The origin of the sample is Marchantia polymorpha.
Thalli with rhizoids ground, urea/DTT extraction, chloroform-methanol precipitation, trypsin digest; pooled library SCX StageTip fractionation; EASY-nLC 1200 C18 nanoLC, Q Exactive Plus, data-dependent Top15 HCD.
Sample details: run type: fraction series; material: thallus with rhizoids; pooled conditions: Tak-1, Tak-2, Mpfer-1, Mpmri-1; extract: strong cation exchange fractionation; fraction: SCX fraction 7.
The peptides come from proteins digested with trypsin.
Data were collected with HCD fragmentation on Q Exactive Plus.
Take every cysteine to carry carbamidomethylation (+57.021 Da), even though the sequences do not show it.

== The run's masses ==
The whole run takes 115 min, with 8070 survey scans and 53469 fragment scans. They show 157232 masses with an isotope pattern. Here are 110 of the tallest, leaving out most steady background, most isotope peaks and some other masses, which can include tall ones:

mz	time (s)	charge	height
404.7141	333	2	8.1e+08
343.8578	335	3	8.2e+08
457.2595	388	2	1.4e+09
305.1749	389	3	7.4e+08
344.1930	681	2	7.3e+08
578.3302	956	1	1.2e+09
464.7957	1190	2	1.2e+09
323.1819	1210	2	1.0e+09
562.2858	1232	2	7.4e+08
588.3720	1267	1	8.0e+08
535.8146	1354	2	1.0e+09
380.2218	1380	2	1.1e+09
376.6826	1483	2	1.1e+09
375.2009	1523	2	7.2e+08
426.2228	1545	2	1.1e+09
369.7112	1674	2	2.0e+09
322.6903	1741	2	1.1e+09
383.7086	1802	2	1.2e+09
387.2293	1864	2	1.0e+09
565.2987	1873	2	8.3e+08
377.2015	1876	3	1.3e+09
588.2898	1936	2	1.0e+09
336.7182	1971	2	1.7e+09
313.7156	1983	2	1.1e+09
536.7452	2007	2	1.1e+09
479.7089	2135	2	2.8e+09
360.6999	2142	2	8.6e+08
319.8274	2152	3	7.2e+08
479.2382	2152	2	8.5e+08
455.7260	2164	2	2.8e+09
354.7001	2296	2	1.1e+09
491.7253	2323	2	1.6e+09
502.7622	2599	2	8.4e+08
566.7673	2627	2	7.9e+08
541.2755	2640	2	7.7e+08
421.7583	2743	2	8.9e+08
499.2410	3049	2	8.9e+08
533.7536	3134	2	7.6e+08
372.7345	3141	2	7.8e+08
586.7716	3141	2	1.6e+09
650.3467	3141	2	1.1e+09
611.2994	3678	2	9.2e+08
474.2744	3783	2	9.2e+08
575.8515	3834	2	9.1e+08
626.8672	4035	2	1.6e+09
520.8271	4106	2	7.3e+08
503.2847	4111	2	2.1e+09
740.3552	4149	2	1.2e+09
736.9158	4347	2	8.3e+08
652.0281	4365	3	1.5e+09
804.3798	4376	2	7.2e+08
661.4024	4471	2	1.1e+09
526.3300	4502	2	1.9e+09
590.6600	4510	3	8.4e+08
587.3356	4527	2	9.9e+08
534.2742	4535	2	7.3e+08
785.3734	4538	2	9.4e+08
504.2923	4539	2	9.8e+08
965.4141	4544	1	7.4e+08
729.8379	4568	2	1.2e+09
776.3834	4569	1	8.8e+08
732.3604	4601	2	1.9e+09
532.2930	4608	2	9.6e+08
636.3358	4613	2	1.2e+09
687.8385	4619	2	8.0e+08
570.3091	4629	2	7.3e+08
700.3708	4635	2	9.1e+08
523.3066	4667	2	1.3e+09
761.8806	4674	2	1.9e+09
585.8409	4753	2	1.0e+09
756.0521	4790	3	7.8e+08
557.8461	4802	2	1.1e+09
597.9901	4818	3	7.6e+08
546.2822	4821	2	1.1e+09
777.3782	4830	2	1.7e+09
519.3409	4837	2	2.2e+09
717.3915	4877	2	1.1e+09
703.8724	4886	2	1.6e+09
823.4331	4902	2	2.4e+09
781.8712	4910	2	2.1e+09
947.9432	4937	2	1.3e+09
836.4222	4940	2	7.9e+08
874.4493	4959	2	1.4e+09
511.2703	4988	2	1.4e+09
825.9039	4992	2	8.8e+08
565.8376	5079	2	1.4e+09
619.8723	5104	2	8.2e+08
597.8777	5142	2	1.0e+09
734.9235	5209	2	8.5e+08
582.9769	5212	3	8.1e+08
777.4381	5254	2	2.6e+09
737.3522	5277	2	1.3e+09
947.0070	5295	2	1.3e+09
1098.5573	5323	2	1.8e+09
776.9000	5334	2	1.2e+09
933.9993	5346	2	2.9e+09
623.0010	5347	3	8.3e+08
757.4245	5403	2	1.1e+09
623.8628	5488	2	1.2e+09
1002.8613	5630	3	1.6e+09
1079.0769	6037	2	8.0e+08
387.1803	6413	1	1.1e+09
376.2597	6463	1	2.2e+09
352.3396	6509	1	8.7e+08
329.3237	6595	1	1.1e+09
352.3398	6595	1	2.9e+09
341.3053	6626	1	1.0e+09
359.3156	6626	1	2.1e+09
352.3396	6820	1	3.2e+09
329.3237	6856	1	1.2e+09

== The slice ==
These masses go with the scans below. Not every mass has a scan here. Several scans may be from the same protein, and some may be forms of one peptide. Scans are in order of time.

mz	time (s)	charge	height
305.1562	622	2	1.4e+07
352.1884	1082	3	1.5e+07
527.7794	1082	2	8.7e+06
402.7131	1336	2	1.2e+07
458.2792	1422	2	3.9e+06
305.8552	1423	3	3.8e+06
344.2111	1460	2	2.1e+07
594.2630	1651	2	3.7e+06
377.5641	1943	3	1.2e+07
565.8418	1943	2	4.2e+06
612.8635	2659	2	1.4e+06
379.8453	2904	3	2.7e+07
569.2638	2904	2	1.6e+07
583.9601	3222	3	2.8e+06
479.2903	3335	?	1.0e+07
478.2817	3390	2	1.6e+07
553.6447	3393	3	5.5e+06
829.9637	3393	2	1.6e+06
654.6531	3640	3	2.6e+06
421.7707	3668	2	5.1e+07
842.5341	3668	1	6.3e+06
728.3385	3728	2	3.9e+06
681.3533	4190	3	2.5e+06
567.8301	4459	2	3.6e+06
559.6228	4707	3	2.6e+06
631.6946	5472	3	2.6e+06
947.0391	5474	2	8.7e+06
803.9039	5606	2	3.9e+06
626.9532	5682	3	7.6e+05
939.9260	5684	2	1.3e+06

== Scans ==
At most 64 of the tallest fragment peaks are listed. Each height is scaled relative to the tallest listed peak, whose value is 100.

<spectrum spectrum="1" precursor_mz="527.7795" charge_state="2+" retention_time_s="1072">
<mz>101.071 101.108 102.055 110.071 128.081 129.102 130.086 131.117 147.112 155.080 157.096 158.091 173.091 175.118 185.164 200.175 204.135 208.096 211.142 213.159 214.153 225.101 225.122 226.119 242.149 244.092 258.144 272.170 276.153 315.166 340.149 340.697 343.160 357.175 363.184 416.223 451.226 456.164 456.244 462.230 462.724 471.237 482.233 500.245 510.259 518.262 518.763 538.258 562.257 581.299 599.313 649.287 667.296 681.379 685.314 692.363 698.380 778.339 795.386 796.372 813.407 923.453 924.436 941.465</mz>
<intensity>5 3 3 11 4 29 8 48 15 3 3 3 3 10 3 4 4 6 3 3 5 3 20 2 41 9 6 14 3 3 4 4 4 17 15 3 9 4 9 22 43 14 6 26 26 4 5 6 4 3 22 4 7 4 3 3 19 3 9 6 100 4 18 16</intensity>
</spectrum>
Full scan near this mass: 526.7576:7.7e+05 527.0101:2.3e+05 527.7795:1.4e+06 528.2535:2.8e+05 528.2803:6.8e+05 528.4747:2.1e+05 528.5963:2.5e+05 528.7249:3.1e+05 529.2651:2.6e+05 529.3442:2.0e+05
Candidates, best first:
* LQDVVHSEK [0.99]
Protein: cyclin-dependent kinase (MARPO_0031s0083, A0A2R6X7P1)
Ion assignments: 813.41 y7+; 462.72 y8-NH3++; 242.15 b2+; 129.10 y1-H2O+; 500.25 y4+; 462.23 y8-H2O++; 599.31 y5+; 225.12 b2-NH3+; 698.38 y6+; 924.44 y8-NH3+; 357.18 b3+; 941.47 y8+; 363.18 y3+; 147.11 y1+; 471.24 y8++; 110.07 imm. H; 244.09 int(QD); 451.23 int(DVVH); 456.24 b4+; 130.09 y1-NH3+; 482.23 y4-H2O+; 258.14 y2-H2O+; 101.07 imm. Q; 214.15 a2+; 340.15 b3-NH3+; 923.45 y8-H2O+; 343.16 int(QDV); 692.36 b6+; 581.30 y5-H2O+; 276.15 y2+; 101.11 imm. K; 102.06 imm. E

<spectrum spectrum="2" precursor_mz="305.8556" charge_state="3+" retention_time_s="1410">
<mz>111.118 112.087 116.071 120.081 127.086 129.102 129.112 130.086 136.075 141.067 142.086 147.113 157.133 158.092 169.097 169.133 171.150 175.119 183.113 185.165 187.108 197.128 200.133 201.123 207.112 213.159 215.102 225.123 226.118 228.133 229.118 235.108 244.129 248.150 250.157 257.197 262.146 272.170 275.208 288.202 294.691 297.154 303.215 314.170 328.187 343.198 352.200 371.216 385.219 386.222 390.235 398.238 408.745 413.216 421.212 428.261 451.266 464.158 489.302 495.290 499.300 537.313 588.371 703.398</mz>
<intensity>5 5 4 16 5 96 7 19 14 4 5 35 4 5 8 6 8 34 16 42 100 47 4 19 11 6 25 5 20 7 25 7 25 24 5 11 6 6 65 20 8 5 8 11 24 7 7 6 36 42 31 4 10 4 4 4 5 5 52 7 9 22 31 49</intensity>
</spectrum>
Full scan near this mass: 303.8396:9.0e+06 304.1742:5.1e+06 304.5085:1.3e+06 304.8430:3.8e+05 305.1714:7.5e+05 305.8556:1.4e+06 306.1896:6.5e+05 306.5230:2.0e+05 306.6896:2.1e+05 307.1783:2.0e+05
Candidates, best first:
* VIDVVDKK [0.99]
Protein: heme oxygenase (biliverdin-producing) (AXG93_1660s1130, A0A176VTB3)
Ion assignments: 187.11 y3-NH3++; 129.10 y1-H2O+; 275.21 y2+; 489.30 y4+; 703.40 y6+; 185.17 a2+; 147.11 y1+; 588.37 y5+; 390.24 y3+; 229.12 int(ID); 215.10 int(DV); 244.13 int(DK); 328.19 b3+; 201.12 int(ID-CO); 130.09 y1-NH3+; 257.20 y2-H2O+; 314.17 int(DVV); 408.75 y7++; 294.69 y5++; 352.20 y6++; 343.20 y6-H2O++; 213.16 b2+

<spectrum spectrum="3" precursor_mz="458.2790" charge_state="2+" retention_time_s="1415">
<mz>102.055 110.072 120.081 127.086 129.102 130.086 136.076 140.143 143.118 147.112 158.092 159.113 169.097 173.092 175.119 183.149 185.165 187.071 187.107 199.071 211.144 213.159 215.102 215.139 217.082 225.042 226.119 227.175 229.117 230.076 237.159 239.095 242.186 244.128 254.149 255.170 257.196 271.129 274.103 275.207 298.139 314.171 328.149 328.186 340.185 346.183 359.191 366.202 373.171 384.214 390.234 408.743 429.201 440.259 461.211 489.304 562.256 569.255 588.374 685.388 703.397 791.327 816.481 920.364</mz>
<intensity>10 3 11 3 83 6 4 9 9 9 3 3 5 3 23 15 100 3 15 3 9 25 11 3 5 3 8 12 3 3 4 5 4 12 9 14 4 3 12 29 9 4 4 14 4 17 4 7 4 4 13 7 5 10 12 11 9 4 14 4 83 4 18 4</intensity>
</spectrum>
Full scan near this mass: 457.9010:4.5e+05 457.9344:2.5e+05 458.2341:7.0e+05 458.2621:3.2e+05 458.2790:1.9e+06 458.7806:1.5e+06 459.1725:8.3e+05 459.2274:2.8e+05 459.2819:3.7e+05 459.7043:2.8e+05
The same neutral mass as scan 2, in a different charge state and at about the same time. Recurring here: scan 2's b3+, y1+, y2+, y3+, y4+, y5+, y6+ and y7++.
Candidates, best first:
* VIDVVDKK [0.99]
Protein: heme oxygenase (biliverdin-producing) (AXG93_1660s1130, A0A176VTB3)
Ion assignments: 185.17 a2+; 703.40 y6+; 129.10 y1-H2O+; 275.21 y2+; 213.16 b2+; 816.48 y7+; 187.11 int(DV-CO); 328.19 b3+; 588.37 y5+; 390.23 y3+; 244.13 int(DK); 489.30 y4+; 215.10 int(DV); 147.11 y1+; 408.74 y7++; 130.09 y1-NH3+; 257.20 y2-H2O+; 685.39 y6-H2O+; 314.17 int(DVV); 229.12 int(ID)
Probably mixed in: LKPLENDTDNGR/3 at m/z 457.90, with 175.12 y1+; 242.19 b2+; 346.18 y3+; 461.21 y4+; 562.26 y5+; 791.33 y7+; 920.36 y8+

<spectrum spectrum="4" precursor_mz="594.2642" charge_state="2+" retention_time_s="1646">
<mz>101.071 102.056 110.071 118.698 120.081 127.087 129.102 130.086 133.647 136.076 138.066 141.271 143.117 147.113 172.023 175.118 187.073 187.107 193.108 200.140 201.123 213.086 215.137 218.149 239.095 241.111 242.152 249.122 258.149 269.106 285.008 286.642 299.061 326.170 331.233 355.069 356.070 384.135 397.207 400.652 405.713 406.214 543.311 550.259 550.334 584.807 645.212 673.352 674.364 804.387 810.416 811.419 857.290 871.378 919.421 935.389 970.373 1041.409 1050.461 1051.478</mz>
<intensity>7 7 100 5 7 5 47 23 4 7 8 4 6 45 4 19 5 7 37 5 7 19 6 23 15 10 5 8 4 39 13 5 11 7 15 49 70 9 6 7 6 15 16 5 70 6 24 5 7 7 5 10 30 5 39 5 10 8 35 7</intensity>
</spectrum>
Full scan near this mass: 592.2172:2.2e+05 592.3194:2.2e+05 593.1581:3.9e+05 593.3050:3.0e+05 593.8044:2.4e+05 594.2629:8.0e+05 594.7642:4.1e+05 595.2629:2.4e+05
Candidates, best first:
* HMDTCPDLAK [0.99]
Protein: cyclin-dependent kinase (MARPO_0031s0083, A0A2R6X7P1)
Ion assignments: 110.07 imm. H; 129.10 y1-H2O+; 147.11 y1+; 919.42 y8+; 269.11 b2+; 1050.46 y9+; 857.29 b7+; 645.21 b5+; 218.15 y2+; 130.09 y1-NH3+; 213.09 int(PD); 543.31 y5+; 331.23 y3+; 241.11 a2+; 970.37 b8+; 384.14 b3+; 1041.41 b9+; 804.39 y7+; 201.12 y2-NH3+; 326.17 int(PDL); 397.21 int(PDLA); 200.14 y2-H2O+

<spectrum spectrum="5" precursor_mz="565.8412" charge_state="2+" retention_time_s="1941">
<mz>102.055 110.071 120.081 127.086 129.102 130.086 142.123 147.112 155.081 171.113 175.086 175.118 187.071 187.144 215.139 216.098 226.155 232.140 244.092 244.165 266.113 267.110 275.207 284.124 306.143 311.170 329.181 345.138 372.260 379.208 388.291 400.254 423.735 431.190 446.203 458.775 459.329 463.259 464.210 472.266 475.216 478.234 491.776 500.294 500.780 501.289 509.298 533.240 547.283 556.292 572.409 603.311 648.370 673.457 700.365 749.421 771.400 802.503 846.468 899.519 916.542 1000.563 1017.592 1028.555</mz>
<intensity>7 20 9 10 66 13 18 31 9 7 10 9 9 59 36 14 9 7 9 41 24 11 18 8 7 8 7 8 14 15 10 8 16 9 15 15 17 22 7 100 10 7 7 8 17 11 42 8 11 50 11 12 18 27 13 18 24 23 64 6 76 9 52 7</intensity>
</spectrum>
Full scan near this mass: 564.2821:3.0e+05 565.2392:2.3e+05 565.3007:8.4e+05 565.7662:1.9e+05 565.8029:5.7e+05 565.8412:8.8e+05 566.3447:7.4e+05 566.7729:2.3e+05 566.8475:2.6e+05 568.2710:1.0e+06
Candidates, best first:
* ITNETIALKK [0.99]
Protein: cyclin-dependent kinase (MARPO_0031s0083, A0A2R6X7P1)
Ion assignments: 916.54 y8+; 129.10 y1-H2O+; 187.14 a2+; 1017.59 y9+; 509.30 y9++; 215.14 b2+; 147.11 y1+; 673.46 y6+; 802.50 y7+; 275.21 y2+; 500.78 y9-NH3++; 459.33 y4+; 458.78 y8++; 130.09 y1-NH3+; 572.41 y5+; 388.29 y3+; 1000.56 y9-NH3+; 500.29 y9-H2O++; 345.14 int(TNE); 311.17 b3-H2O+; 102.06 imm. E; 329.18 b3+; 899.52 y8-NH3+
Probably mixed in: EGPPTFEKPK/2 at m/z 565.30, with 187.07 b2+; 244.17 y2+; 284.12 b3+; 372.26 y3+; 648.37 y5+; 749.42 y6+; 846.47 y7+

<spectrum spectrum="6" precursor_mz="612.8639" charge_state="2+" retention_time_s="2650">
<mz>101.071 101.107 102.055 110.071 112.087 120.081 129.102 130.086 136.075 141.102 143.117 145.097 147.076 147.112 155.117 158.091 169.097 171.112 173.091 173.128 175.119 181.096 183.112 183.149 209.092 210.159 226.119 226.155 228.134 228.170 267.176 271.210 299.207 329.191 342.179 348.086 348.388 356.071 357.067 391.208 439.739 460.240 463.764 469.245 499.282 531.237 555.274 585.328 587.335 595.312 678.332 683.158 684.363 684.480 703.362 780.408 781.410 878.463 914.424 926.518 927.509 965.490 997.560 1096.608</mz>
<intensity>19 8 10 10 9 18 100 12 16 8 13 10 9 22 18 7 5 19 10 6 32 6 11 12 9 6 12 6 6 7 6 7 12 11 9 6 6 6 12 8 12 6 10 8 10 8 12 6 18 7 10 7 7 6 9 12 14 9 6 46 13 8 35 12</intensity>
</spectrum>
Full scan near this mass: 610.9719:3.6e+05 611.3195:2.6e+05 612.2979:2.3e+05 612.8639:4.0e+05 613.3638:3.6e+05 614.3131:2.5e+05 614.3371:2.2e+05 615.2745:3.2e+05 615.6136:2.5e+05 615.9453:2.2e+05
Candidates, best first:
* KVAPLEPETLK [0.99]
Protein: CTLH domain-containing protein (AXG93_1923s1270, A0A176VE31)
Ion assignments: 129.10 y1-H2O+; 926.52 y8+; 997.56 y9+; 147.11 y1+; 587.34 y5+; 130.09 y1-NH3+; 1096.61 y10+; 299.21 b3+; 463.76 y8++; 102.06 imm. E; 499.28 y9++; 101.11 a1+; 228.17 b2+; 271.21 a3+; 210.16 b2-H2O+

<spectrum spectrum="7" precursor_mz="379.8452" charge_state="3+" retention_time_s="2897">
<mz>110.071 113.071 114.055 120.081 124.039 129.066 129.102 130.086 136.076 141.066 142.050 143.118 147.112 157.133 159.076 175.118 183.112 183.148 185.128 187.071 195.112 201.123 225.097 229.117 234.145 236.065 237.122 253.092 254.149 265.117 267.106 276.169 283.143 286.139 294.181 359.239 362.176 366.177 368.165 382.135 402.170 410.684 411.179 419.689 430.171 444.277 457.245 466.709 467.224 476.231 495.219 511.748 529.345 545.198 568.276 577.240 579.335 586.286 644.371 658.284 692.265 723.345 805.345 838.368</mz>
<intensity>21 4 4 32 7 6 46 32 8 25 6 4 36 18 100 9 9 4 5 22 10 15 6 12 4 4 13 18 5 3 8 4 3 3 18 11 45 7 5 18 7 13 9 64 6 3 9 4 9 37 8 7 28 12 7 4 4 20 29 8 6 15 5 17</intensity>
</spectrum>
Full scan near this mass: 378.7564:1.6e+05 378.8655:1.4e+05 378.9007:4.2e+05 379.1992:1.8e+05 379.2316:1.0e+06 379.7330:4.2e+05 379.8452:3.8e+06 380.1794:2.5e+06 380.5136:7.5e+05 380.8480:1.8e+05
Candidates, best first:
* DALDHEYFK [0.99]
Protein: cyclin-dependent kinase (MARPO_0031s0083, A0A2R6X7P1)
Ion assignments: 159.08 a2+; 419.69 y6++; 129.10 y1-H2O+; 362.18 y5++; 476.23 y7++; 147.11 y1+; 120.08 imm. F; 130.09 y1-NH3+; 187.07 b2+; 110.07 imm. H; 586.29 y4+; 157.13 int(AL-CO); 294.18 y2+; 253.09 int(DH); 382.14 int(DHE); 838.37 y6+; 201.12 int(LD-CO); 723.35 y5+; 410.68 y6-H2O++; 545.20 int(DHEY); 229.12 int(LD); 467.22 y7-H2O++; 457.25 y3+; 411.18 y6-NH3++; 136.08 imm. Y; 495.22 int(LDHE); 267.11 int(HE); 366.18 int(LDH); 568.28 y4-H2O+; 511.75 y8++; 225.10 int(DH-CO); 430.17 int(HEY); 185.13 int(AL); 276.17 y2-H2O+; 577.24 int(HEYF)

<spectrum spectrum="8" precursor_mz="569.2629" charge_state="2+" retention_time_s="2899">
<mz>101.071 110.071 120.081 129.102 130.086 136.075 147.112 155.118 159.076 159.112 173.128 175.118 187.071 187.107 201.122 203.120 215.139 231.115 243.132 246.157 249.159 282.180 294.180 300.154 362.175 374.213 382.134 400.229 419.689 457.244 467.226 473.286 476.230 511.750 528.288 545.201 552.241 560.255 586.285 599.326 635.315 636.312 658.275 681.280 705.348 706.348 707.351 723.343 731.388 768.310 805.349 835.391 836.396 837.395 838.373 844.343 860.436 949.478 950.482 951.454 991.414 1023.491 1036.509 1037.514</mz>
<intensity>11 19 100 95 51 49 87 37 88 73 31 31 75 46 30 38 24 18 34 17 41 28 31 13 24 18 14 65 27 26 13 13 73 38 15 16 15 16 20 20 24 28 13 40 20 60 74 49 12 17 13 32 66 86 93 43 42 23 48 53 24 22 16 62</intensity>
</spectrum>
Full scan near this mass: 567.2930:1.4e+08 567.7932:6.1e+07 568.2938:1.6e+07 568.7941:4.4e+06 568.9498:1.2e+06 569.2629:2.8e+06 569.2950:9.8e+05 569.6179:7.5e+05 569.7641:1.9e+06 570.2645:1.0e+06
The same neutral mass as scan 7, in a different charge state and at about the same time. Recurring here: that scan's y3+, y4+, y5+, y5++, y6+, y6++, y7++ and y8++.
Candidates, best first:
* DALDHEYFK [0.99]
Protein: cyclin-dependent kinase (MARPO_0031s0083, A0A2R6X7P1)
Ion assignments: 120.08 imm. F; 129.10 y1-H2O+; 838.37 y6+; 159.08 a2+; 147.11 y1+; 187.07 b2+; 476.23 y7++; 951.45 y7+; 130.09 y1-NH3+; 136.08 imm. Y; 723.34 y5+; 844.34 b7+; 681.28 b6+; 511.75 y8++; 294.18 y2+; 419.69 y6++; 457.24 y3+; 991.41 b8+; 362.18 y5++; 586.29 y4+; 110.07 imm. H; 545.20 int(DHEY); 560.26 precursor-H2O++; 552.24 b5+; 382.13 int(DHE); 300.15 b3+; 467.23 y7-H2O++

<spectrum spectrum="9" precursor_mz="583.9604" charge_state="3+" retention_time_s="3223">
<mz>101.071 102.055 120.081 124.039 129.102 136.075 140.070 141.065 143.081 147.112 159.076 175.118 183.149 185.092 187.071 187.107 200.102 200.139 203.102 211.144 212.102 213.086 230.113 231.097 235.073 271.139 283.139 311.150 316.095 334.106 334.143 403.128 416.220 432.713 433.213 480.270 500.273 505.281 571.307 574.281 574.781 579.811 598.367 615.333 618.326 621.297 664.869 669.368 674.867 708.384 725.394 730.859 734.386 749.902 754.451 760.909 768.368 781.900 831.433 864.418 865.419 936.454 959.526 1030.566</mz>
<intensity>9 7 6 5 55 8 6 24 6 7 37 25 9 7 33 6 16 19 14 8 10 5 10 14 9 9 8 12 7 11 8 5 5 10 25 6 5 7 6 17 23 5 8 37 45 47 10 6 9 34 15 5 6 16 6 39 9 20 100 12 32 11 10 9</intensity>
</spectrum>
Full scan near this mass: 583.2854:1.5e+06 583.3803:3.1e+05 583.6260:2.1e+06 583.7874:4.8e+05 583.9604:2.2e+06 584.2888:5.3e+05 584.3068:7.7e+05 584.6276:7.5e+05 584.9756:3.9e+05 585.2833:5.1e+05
Candidates, best first:
* GEM(ox)SVAQAKPLPSFDR selected as M+1 [0.99]
Protein: heme oxygenase (biliverdin-producing) (AXG93_1660s1130, A0A176VTB3)
Ion assignments: 831.43 y7+; 621.30 y5+; 615.33 y11++; 159.08 a2+; 708.38 y13++; 187.07 b2+; 175.12 y1+; 781.90 y14++; 200.14 int(AK); 200.10 int(AQ); 749.90 y14-CH4SO++; 311.15 y5++; 334.11 b3+; 664.87 y12++; 959.53 y8+; 1030.57 y9+; 235.07 int(M(ox)S); 183.15 int(PL-CO); 271.14 int(AQA); 101.07 imm. Q; 334.14 int(M(ox)SV); 211.14 int(PL); 102.06 imm. E; 185.09 int(PS); 316.10 b3-H2O+; 571.31 y10-NH3++; 480.27 y8++; 120.08 imm. F; 187.11 int(SV); 734.39 y6+; 403.13 b4-H2O+; 579.81 y10++; 416.22 y7++

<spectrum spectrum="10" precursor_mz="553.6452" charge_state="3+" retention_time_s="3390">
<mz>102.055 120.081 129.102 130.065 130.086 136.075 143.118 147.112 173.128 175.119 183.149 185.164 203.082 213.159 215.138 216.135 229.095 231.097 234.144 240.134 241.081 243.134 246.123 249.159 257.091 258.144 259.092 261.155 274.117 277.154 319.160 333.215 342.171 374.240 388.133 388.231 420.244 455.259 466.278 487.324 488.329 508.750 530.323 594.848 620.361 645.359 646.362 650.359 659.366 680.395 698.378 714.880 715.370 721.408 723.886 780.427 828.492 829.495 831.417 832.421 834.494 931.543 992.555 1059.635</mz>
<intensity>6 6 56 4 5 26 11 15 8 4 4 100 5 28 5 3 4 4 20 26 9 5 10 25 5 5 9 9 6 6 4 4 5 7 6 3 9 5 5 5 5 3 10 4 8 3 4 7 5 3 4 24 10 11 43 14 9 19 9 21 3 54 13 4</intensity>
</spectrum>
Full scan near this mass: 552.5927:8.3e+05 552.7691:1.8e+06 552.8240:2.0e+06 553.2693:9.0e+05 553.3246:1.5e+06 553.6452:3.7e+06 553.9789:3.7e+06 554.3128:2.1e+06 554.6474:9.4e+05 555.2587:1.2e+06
Candidates, best first:
* VIEEEKPITSLSVSK [0.99]
Protein: CTLH domain-containing protein (AXG93_1923s1270, A0A176VE31)
Ion assignments: 185.16 a2+; 129.10 y1-H2O+; 931.54 y9+; 723.89 y13++; 213.16 b2+; 240.13 int(EK-H2O); 714.88 y13-H2O++; 234.14 y2+; 147.11 y1+; 780.43 y14++; 721.41 y7+; 715.37 y13-NH3++; 530.32 y10++; 420.24 y4+; 259.09 int(EE); 241.08 int(EE-H2O); 620.36 y6+; 650.36 y12-H2O++; 388.13 int(EEE); 102.06 imm. E; 659.37 y12++; 258.14 int(EK); 243.13 int(IE); 130.09 y1-NH3+; 215.14 int(IT); 466.28 y9++; 1059.64 y10+; 231.10 int(EE-CO); 333.22 y3+; 594.85 y11++; 834.49 y8+; 216.14 y2-H2O+

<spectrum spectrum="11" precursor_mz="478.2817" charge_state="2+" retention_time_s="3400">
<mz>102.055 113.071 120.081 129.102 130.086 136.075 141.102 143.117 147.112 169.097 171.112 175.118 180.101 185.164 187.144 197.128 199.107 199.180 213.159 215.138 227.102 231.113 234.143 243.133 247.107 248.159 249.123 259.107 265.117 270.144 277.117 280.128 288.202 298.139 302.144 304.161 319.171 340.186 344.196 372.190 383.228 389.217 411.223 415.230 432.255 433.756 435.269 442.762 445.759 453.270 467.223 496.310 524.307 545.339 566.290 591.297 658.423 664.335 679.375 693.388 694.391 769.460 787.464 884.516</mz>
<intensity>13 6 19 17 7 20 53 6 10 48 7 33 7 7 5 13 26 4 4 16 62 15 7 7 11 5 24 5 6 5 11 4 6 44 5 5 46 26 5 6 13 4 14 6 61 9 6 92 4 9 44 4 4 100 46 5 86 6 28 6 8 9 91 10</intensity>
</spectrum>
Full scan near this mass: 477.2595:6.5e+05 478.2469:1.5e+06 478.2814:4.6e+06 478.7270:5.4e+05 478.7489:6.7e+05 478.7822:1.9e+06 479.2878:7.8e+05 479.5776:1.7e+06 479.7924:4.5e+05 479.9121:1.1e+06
Candidates, best first:
* APEILLGSR [0.99]
Protein: cyclin-dependent kinase (MARPO_0031s0083, A0A2R6X7P1)
Ion assignments: 545.34 y5+; 442.76 y8++; 787.46 y7+; 658.42 y6+; 227.10 int(PE); 432.26 y4+; 141.10 a2+; 169.10 b2+; 319.17 y3+; 298.14 b3+; 175.12 y1+; 340.19 int(PEI); 199.11 int(PE-CO); 215.14 int(EI-CO); 411.22 b4+; 383.23 a4+; 102.06 imm. E; 884.52 y8+; 453.27 int(PEIL); 769.46 y7-H2O+; 433.76 y8-H2O++; 243.13 int(EI); 171.11 int(LG); 415.23 y4-NH3+; 143.12 int(LG-CO); 270.14 a3+; 302.14 y3-NH3+; 524.31 b5+; 280.13 b3-H2O+; 496.31 a5+

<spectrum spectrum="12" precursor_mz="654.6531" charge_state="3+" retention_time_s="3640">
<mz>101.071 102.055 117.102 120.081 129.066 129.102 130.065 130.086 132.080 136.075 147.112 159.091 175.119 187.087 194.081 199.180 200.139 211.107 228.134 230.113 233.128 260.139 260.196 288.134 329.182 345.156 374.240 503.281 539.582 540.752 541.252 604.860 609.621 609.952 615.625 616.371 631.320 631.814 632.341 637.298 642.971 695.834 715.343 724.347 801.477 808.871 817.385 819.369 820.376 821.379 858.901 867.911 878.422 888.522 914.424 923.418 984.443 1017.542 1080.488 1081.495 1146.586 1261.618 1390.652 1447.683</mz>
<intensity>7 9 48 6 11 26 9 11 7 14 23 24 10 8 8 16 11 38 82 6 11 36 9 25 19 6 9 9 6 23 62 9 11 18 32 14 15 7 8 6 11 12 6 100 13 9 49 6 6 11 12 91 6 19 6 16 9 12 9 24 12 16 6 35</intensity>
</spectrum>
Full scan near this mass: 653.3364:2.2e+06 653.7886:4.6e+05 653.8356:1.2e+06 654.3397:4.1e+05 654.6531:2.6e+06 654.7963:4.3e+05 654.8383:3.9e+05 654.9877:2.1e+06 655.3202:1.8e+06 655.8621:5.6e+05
Candidates, best first:
* VQTWGEDEESGKLENLK [0.99]
Protein: heme oxygenase (biliverdin-producing) (AXG93_1660s1130, A0A176VTB3)
Ion assignments: 724.35 y13++; 867.91 y15++; 228.13 b2+; 817.39 y14++; 211.11 b2-NH3+; 260.14 int(TW-CO); 1447.68 y13+; 129.10 y1-H2O+; 288.13 int(TW); 159.09 imm. W; 147.11 y1+; 888.52 y8+; 329.18 b3+; 923.42 y16-NH3++; 1261.62 y11+; 631.32 y11++; 616.37 y5+; 801.48 y7+; 1017.54 y9+; 695.83 y12++; 1146.59 y10+; 858.90 y15-H2O++; 200.14 a2+; 130.09 y1-NH3+; 102.06 imm. E; 260.20 y2+; 374.24 y3+; 503.28 y4+; 808.87 y14-NH3++; 101.07 imm. Q; 715.34 y13-H2O++; 345.16 int(TWG); 230.11 int(QT); 1390.65 y12+

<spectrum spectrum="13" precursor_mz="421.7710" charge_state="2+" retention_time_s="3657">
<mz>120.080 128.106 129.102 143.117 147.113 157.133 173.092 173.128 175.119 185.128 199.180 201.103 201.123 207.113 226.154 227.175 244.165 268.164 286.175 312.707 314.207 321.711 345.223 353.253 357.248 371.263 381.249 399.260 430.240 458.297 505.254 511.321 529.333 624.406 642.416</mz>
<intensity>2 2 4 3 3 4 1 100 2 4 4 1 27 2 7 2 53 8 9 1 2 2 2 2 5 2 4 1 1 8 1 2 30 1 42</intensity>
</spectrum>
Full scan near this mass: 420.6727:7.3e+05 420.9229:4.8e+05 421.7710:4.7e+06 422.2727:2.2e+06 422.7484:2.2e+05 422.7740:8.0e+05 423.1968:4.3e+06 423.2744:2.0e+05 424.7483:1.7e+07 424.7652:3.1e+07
Candidates, best first:
* SLIATLPK [0.90]
* SIIATLPK [0.05]
The I/L forms fit the peaks equally well.
Protein: NADH dehydrogenase [ubiquinone] iron-sulfur protein 3 (NAD9, P34944) (or a close relative)
Ion assignments, assuming the first: 173.13 a2+; 244.17 y2+; 642.42 y6+; 529.33 y5+; 201.12 b2+; 286.18 int(IAT); 458.30 y4+; 268.16 int(IAT-H2O); 226.15 y2-H2O+; 357.25 y3+; 185.13 int(IA); 157.13 int(IA-CO); 129.10 y1-H2O+; 199.18 int(LI-CO); 147.11 y1+; 511.32 y5-H2O+; 227.18 int(LI); 321.71 y6++; 314.21 b3+; 399.26 int(LIAT); 624.41 y6-H2O+; 173.09 int(AT); 312.71 y6-H2O++

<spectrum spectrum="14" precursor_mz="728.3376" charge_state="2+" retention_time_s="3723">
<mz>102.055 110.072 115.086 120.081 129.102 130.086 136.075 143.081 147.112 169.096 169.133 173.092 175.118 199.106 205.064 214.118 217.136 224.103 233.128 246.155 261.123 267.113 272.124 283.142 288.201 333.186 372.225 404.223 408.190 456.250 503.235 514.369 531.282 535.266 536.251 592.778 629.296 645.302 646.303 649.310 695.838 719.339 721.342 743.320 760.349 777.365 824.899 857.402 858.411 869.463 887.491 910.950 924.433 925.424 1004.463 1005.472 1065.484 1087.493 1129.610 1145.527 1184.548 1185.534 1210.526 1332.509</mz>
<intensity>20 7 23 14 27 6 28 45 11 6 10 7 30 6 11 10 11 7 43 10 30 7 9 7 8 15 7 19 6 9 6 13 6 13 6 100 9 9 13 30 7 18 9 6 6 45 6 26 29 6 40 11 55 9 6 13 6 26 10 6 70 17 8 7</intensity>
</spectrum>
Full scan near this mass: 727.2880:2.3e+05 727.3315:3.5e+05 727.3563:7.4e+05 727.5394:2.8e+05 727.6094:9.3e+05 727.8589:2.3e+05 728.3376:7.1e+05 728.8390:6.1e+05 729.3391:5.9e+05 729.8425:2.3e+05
Candidates, best first:
* AAEPYFQNMASAR [0.99]
Protein: Glycosyltransferase (Mp_3g20540, A0AAF6B2Y7)
Ion assignments: 592.78 y10++; 1184.55 y10+; 924.43 y8+; 143.08 b2+; 777.37 y7+; 233.13 int(PY-CO); 261.12 int(PY); 649.31 y6+; 175.12 y1+; 136.08 imm. Y; 1087.49 y9+; 115.09 a2+; 102.06 imm. E; 404.22 y4+; 719.34 precursor-H2O++; 333.19 y3+; 120.08 imm. F; 535.27 y5+; 246.16 y2+; 272.12 b3+; 1210.53 b11+; 760.35 y7-NH3+; 408.19 int(PYF); 536.25 int(PYFQ)

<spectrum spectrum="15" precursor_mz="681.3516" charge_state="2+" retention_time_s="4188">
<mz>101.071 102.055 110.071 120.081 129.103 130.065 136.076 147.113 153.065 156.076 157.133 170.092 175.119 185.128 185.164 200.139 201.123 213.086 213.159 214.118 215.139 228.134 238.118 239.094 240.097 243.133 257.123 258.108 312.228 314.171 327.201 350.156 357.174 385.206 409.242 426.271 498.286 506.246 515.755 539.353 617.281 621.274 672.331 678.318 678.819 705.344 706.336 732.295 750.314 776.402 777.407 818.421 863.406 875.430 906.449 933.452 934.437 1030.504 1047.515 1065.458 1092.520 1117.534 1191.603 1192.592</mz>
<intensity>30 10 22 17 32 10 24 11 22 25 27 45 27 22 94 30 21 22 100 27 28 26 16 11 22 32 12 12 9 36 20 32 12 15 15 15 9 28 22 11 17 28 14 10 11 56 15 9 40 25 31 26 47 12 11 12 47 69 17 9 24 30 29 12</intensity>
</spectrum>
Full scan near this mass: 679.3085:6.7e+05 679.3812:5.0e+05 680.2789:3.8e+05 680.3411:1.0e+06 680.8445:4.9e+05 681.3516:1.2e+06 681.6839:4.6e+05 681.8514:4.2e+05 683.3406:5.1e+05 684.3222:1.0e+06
Candidates, best first:
* ELALALEASQCR selected as M+1 [0.99]
Protein: Glycosyltransferase (Mp_3g20540, A0AAF6B2Y7)
Ion assignments: 1030.50 y9-NH3+; 934.44 y8+; 863.41 y7+; 750.31 y6+; 314.17 b3+; 243.13 b2+; 101.07 imm. Q; 621.27 y5+; 215.14 a2+; 175.12 y1+; 515.76 y9-NH3++; 1047.52 y9+; 409.24 b4-H2O+; 385.21 int(ALEA); 672.33 precursor-NH3++; 102.06 a1+; 732.30 y6-H2O+; 498.29 b5+

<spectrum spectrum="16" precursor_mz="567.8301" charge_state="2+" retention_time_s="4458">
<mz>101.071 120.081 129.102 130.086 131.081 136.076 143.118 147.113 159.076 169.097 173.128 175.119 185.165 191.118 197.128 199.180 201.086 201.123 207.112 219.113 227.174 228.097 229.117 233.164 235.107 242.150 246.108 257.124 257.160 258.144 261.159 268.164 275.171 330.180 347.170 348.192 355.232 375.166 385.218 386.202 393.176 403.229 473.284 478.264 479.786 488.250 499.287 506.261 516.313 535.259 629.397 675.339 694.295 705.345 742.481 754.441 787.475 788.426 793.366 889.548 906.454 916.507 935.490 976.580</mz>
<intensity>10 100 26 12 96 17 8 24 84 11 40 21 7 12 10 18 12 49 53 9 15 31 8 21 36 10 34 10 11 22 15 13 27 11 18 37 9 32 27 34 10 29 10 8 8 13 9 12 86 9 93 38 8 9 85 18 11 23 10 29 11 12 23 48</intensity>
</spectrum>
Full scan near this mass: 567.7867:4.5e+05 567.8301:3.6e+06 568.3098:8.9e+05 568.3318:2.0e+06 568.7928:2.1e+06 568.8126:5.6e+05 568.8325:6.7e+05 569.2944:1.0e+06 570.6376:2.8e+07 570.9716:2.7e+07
Candidates, best first:
* SASFLILQQK [0.99]
Protein: CTLH domain-containing protein (AXG93_1923s1270, A0A176VE31)
Ion assignments: 120.08 imm. F; 131.08 a2+; 629.40 y5+; 516.31 y4+; 742.48 y6+; 159.08 b2+; 207.11 int(SF-CO); 976.58 y8+; 348.19 int(SFL); 235.11 int(SF); 246.11 b3+; 386.20 y3-NH3+; 375.17 b4-H2O+; 228.10 b3-H2O+; 889.55 y7+; 403.23 y3+; 275.17 y2+; 385.22 y3-H2O+; 129.10 y1-H2O+; 147.11 y1+; 258.14 y2-NH3+; 233.16 int(FL-CO); 199.18 int(LI-CO); 227.17 int(LI); 261.16 int(FL); 488.25 b5-H2O+; 506.26 b5+; 130.09 y1-NH3+; 257.16 y2-H2O+; 330.18 int(SFL-H2O); 242.15 int(LQ); 393.18 b4+; 257.12 int(QQ); 101.07 imm. Q; 499.29 y4-NH3+; 355.23 int(ILQ); 478.26 a5+; 479.79 y8-H2O++

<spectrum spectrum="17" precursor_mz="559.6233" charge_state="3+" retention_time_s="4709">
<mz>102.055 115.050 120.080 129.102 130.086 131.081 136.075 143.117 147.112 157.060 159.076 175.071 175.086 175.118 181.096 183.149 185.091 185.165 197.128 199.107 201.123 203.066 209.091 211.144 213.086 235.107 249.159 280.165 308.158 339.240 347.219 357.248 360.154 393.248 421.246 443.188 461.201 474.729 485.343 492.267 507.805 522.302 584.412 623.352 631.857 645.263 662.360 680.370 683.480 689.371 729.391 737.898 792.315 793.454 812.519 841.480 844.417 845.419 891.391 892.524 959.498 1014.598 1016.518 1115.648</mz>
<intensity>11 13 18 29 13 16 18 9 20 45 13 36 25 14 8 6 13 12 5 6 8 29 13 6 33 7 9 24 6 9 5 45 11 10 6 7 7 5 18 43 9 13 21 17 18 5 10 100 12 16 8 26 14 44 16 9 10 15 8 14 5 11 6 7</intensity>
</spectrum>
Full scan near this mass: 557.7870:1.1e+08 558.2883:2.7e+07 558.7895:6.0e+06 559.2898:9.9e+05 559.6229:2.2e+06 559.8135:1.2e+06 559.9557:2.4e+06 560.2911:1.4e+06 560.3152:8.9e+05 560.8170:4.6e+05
Candidates, best first: unassigned

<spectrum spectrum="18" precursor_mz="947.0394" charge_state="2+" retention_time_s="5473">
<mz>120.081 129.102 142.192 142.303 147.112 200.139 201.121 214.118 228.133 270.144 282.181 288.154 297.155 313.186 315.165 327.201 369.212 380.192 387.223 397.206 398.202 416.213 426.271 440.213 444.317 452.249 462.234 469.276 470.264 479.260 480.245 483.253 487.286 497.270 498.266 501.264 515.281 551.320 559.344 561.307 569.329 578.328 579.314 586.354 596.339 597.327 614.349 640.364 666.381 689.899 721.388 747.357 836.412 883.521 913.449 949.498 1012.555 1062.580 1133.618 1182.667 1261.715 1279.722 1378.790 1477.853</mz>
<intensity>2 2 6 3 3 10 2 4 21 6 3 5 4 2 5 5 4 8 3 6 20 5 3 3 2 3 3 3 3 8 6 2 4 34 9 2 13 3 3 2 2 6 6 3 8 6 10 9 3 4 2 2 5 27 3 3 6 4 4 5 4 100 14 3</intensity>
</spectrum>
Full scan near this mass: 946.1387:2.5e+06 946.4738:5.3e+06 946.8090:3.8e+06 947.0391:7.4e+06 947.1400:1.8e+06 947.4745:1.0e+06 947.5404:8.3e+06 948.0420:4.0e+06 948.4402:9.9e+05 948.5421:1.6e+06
Candidates, best first:
* NLSTVVPGLEPGGIDLLAK [0.99]
Protein: cyclin-dependent kinase (MARPO_0031s0083, A0A2R6X7P1)
Ion assignments: 1279.72 y13+; 497.27 b5-H2O+; 883.52 y9+; 228.13 b2+; 398.20 b4-H2O+; 1378.79 y14+; 515.28 b5+; 200.14 a2+; 614.35 b6+; 640.36 y13++; 596.34 b6-H2O+; 397.21 int(PGLE); 270.14 int(STV-H2O); 1012.56 y10+; 597.33 b6-NH3+; 1182.67 y12+; 288.15 int(STV); 315.17 b3+; 416.21 b4+; 487.29 a5+; 297.16 b3-H2O+; 1261.72 y13-H2O+; 689.90 y14++; 387.22 int(STVV); 440.21 int(PGGID); 1477.85 y15+; 147.11 y1+; 586.35 a6+; 559.34 y5+; 201.12 y2-NH3+; 444.32 y4+; 129.10 y1-H2O+

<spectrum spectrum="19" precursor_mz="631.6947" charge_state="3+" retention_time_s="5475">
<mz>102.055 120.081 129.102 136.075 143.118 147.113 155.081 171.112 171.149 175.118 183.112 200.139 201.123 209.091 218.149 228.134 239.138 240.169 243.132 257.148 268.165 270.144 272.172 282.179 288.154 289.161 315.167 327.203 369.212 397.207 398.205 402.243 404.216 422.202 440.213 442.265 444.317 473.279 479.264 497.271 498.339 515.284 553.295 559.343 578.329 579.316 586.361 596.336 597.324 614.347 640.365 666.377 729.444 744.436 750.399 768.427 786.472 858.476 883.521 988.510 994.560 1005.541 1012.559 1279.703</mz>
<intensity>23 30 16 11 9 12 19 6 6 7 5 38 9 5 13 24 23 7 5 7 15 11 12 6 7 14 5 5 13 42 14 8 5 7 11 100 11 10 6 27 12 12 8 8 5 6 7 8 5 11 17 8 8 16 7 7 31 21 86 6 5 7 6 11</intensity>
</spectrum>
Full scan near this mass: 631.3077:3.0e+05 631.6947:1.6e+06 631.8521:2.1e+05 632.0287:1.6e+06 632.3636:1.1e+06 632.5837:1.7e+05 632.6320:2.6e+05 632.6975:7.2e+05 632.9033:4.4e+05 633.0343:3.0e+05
Same neutral mass as scan 18, in a different charge state and at about the same time. The peaks in common include that scan's b5+, b6+, y1+, y4+, y5+, y9+, y10+ and y13++.
Candidates, best first:
* NLSTVVPGLEPGGIDLLAK [0.99]
Protein: cyclin-dependent kinase (MARPO_0031s0083, A0A2R6X7P1)
Ion assignments: 442.27 y9++; 883.52 y9+; 397.21 int(PGLE); 200.14 a2+; 786.47 y8+; 497.27 b5-H2O+; 228.13 b2+; 102.06 imm. E; 155.08 int(PG); 640.37 y13++; 129.10 y1-H2O+; 268.17 int(PGL); 398.21 b4-H2O+; 218.15 y2+; 515.28 b5+; 147.11 y1+; 440.21 int(PGGID); 614.35 b6+; 444.32 y4+; 270.14 int(STV-H2O); 201.12 y2-NH3+; 143.12 int(GL-CO); 559.34 y5+; 729.44 y7+; 553.30 int(PGGIDL); 596.34 b6-H2O+; 768.43 b8+; 288.15 int(STV); 1012.56 y10+; 171.11 int(GL); 243.13 int(LE); 597.32 b6-NH3+; 315.17 b3+; 994.56 y10-H2O+

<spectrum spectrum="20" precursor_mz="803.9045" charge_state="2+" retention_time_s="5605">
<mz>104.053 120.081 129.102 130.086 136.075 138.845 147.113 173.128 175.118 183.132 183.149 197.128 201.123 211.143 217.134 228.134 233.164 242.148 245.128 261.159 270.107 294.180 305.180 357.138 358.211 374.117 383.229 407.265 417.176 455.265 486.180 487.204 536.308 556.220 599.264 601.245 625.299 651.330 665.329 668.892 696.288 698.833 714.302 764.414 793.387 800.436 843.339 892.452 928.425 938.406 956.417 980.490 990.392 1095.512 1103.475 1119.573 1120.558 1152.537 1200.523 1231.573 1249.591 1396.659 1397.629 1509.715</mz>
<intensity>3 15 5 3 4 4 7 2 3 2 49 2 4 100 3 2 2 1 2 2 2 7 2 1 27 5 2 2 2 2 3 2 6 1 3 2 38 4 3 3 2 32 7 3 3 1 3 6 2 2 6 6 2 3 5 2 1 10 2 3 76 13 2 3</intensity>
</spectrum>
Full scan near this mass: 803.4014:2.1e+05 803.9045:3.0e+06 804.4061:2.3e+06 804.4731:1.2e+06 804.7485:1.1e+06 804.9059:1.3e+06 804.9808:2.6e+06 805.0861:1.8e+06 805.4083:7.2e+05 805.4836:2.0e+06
Candidates, best first:
* PLFPGDSEIDELFK [0.99]
Protein: cyclin-dependent kinase (MARPO_0031s0083, A0A2R6X7P1)
Ion assignments: 211.14 b2+; 1249.59 y11+; 183.15 a2+; 625.30 y11++; 698.83 y12++; 358.21 b3+; 120.08 imm. F; 1396.66 y12+; 1152.54 y10+; 294.18 y2+; 147.11 y1+; 980.49 y8+; 536.31 y4+; 129.10 y1-H2O+; 651.33 y5+; 217.13 int(FP-CO); 1231.57 y11-H2O+; 599.26 int(PGDSEI); 486.18 int(PGDSE); 764.41 y6+; 1095.51 y9+; 130.09 y1-NH3+; 407.27 y3+; 245.13 int(FP); 270.11 int(PGD); 487.20 int(EIDE); 417.18 int(FPGD); 455.27 b4+; 233.16 int(LF-CO); 261.16 int(LF); 357.14 int(PGDS)

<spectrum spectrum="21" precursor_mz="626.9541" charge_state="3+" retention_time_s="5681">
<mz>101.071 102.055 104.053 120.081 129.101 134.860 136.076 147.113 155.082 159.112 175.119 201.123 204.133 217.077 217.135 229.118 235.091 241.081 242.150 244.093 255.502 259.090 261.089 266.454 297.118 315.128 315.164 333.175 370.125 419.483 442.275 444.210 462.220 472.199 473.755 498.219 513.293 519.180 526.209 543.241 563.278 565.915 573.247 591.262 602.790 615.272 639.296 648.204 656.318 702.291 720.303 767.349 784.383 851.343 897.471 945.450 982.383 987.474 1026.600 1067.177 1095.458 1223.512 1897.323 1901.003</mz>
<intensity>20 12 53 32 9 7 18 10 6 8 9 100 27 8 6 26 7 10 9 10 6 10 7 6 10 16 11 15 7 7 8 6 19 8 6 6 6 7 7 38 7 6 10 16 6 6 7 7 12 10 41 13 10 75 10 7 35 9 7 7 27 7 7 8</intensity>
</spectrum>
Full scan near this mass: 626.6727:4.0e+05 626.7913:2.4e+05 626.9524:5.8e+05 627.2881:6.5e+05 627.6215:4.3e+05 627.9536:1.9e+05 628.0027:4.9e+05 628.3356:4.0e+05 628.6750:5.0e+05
Candidates, best first:
* DIENALQLMMEEEEGK [0.99]
Protein: Glycosyltransferase (Mp_3g20540, A0AAF6B2Y7)
Ion assignments: 201.12 a2+; 851.34 y7+; 104.05 imm. M; 720.30 y6+; 543.24 b5+; 982.38 y8+; 204.13 y2+; 1095.46 y9+; 229.12 b2+; 101.07 imm. Q; 462.22 y4+; 591.26 y5+; 315.13 int(ENA); 333.18 y3+; 767.35 b7-NH3+; 102.06 imm. E; 656.32 b6+; 315.16 y3-H2O+; 573.25 y5-H2O+; 702.29 y6-H2O+; 897.47 b8+; 784.38 b7+; 147.11 y1+; 259.09 int(EE); 244.09 int(EN); 241.08 int(EE-H2O); 297.12 int(ENA-H2O); 242.15 int(LQ); 129.10 y1-H2O+; 472.20 b4+; 261.09 int(ME); 1223.51 y10+; 526.21 b5-NH3+; 639.30 b6-NH3+; 444.21 y4-H2O+

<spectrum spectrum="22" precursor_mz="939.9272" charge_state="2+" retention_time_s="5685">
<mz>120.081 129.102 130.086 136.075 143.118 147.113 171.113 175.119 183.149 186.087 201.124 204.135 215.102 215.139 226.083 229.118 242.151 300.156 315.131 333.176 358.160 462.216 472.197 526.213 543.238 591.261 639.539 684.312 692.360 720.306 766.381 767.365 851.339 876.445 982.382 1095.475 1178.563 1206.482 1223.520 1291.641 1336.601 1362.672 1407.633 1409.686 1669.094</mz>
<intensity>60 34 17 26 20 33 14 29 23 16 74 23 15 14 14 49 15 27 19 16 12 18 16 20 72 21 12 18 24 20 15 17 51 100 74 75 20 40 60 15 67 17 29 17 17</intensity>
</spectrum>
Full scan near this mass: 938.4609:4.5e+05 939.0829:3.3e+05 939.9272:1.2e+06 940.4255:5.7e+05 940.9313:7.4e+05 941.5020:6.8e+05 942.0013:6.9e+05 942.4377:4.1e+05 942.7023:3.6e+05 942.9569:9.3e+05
The same neutral mass as scan 21, in a different charge state and at about the same time. Shared peaks include that scan's y3+, y4+, y5+, y6+, y7+, y8+, y9+ and y10+.
Candidates, best first:
* DIENALQLMMEEEEGK [0.99]
Protein: Glycosyltransferase (Mp_3g20540, A0AAF6B2Y7)
Ion assignments: 1095.48 y9+; 982.38 y8+; 201.12 a2+; 543.24 b5+; 1336.60 y11+; 1223.52 y10+; 851.34 y7+; 229.12 b2+; 1206.48 y10-NH3+; 129.10 y1-H2O+; 147.11 y1+; 1407.63 y12+; 204.14 y2+; 591.26 y5+; 720.31 y6+; 526.21 b5-NH3+; 315.13 int(ENA); 462.22 y4+; 767.37 b7-NH3+; 130.09 y1-NH3+; 333.18 y3+; 186.09 int(NA); 472.20 b4+; 242.15 int(LQ); 766.38 b7-H2O+; 358.16 b3+

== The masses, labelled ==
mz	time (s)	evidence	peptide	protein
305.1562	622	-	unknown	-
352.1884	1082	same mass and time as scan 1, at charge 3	LQDVVHSEK	cyclin-dependent kinase (A0A2R6X7P1)
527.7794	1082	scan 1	LQDVVHSEK	cyclin-dependent kinase (A0A2R6X7P1)
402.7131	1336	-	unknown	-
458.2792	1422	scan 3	VIDVVDKK	heme oxygenase (biliverdin-producing) (A0A176VTB3)
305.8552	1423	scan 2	VIDVVDKK	heme oxygenase (biliverdin-producing) (A0A176VTB3)
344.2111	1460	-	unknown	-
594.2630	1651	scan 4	HMDTCPDLAK	cyclin-dependent kinase (A0A2R6X7P1)
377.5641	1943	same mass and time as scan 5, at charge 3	ITNETIALKK	cyclin-dependent kinase (A0A2R6X7P1)
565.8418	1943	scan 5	ITNETIALKK	cyclin-dependent kinase (A0A2R6X7P1)
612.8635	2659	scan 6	KVAPLEPETLK	CTLH domain-containing protein (A0A176VE31)
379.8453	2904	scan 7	DALDHEYFK	cyclin-dependent kinase (A0A2R6X7P1)
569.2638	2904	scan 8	DALDHEYFK	cyclin-dependent kinase (A0A2R6X7P1)
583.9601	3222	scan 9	GEM(ox)SVAQAKPLPSFDR selected as M+1	heme oxygenase (biliverdin-producing) (A0A176VTB3)
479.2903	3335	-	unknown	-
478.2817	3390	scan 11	APEILLGSR	cyclin-dependent kinase (A0A2R6X7P1)
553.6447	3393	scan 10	VIEEEKPITSLSVSK	CTLH domain-containing protein (A0A176VE31)
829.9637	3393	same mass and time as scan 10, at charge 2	VIEEEKPITSLSVSK	CTLH domain-containing protein (A0A176VE31)
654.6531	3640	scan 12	VQTWGEDEESGKLENLK	heme oxygenase (biliverdin-producing) (A0A176VTB3)
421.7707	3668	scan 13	SLIATLPK	NAD9 (or a close relative)
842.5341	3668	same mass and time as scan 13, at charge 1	SLIATLPK	NAD9 (or a close relative)
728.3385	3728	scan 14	AAEPYFQNMASAR	Glycosyltransferase (A0AAF6B2Y7)
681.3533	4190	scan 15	ELALALEASQCR selected as M+1	Glycosyltransferase (A0AAF6B2Y7)
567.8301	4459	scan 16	SASFLILQQK	CTLH domain-containing protein (A0A176VE31)
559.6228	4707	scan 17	unknown	-
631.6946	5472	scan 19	NLSTVVPGLEPGGIDLLAK	cyclin-dependent kinase (A0A2R6X7P1)
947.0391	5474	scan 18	NLSTVVPGLEPGGIDLLAK	cyclin-dependent kinase (A0A2R6X7P1)
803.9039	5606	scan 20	PLFPGDSEIDELFK	cyclin-dependent kinase (A0A2R6X7P1)
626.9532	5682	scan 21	DIENALQLMMEEEEGK	Glycosyltransferase (A0AAF6B2Y7)
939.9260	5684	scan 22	DIENALQLMMEEEEGK	Glycosyltransferase (A0AAF6B2Y7)

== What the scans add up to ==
- Scans 1, 4, 5, 7, 8, 11, 18, 19 and 20: 7 peptides of cyclin-dependent kinase (MARPO_0031s0083, A0A2R6X7P1). These scans cover residues 25-34, 66-74, 90-99, 171-179, 202-215, 248-266 and 280-288 of its 294 residues.
- Scans 2, 3, 9 and 12: 3 peptides of heme oxygenase (biliverdin-producing) (AXG93_1660s1130, A0A176VTB3). These scans cover residues 115-122, 148-164 and 197-212 of its 437 residues.
- Scans 6, 10 and 16: 3 peptides of CTLH domain-containing protein (AXG93_1923s1270, A0A176VE31). These scans cover residues 117-137 and 434-448 of its 593 residues.
- Scans 14, 15, 21 and 22: 3 peptides of Glycosyltransferase (Mp_3g20540, A0AAF6B2Y7). These scans cover residues 116-128, 320-331 and 438-453 of its 490 residues.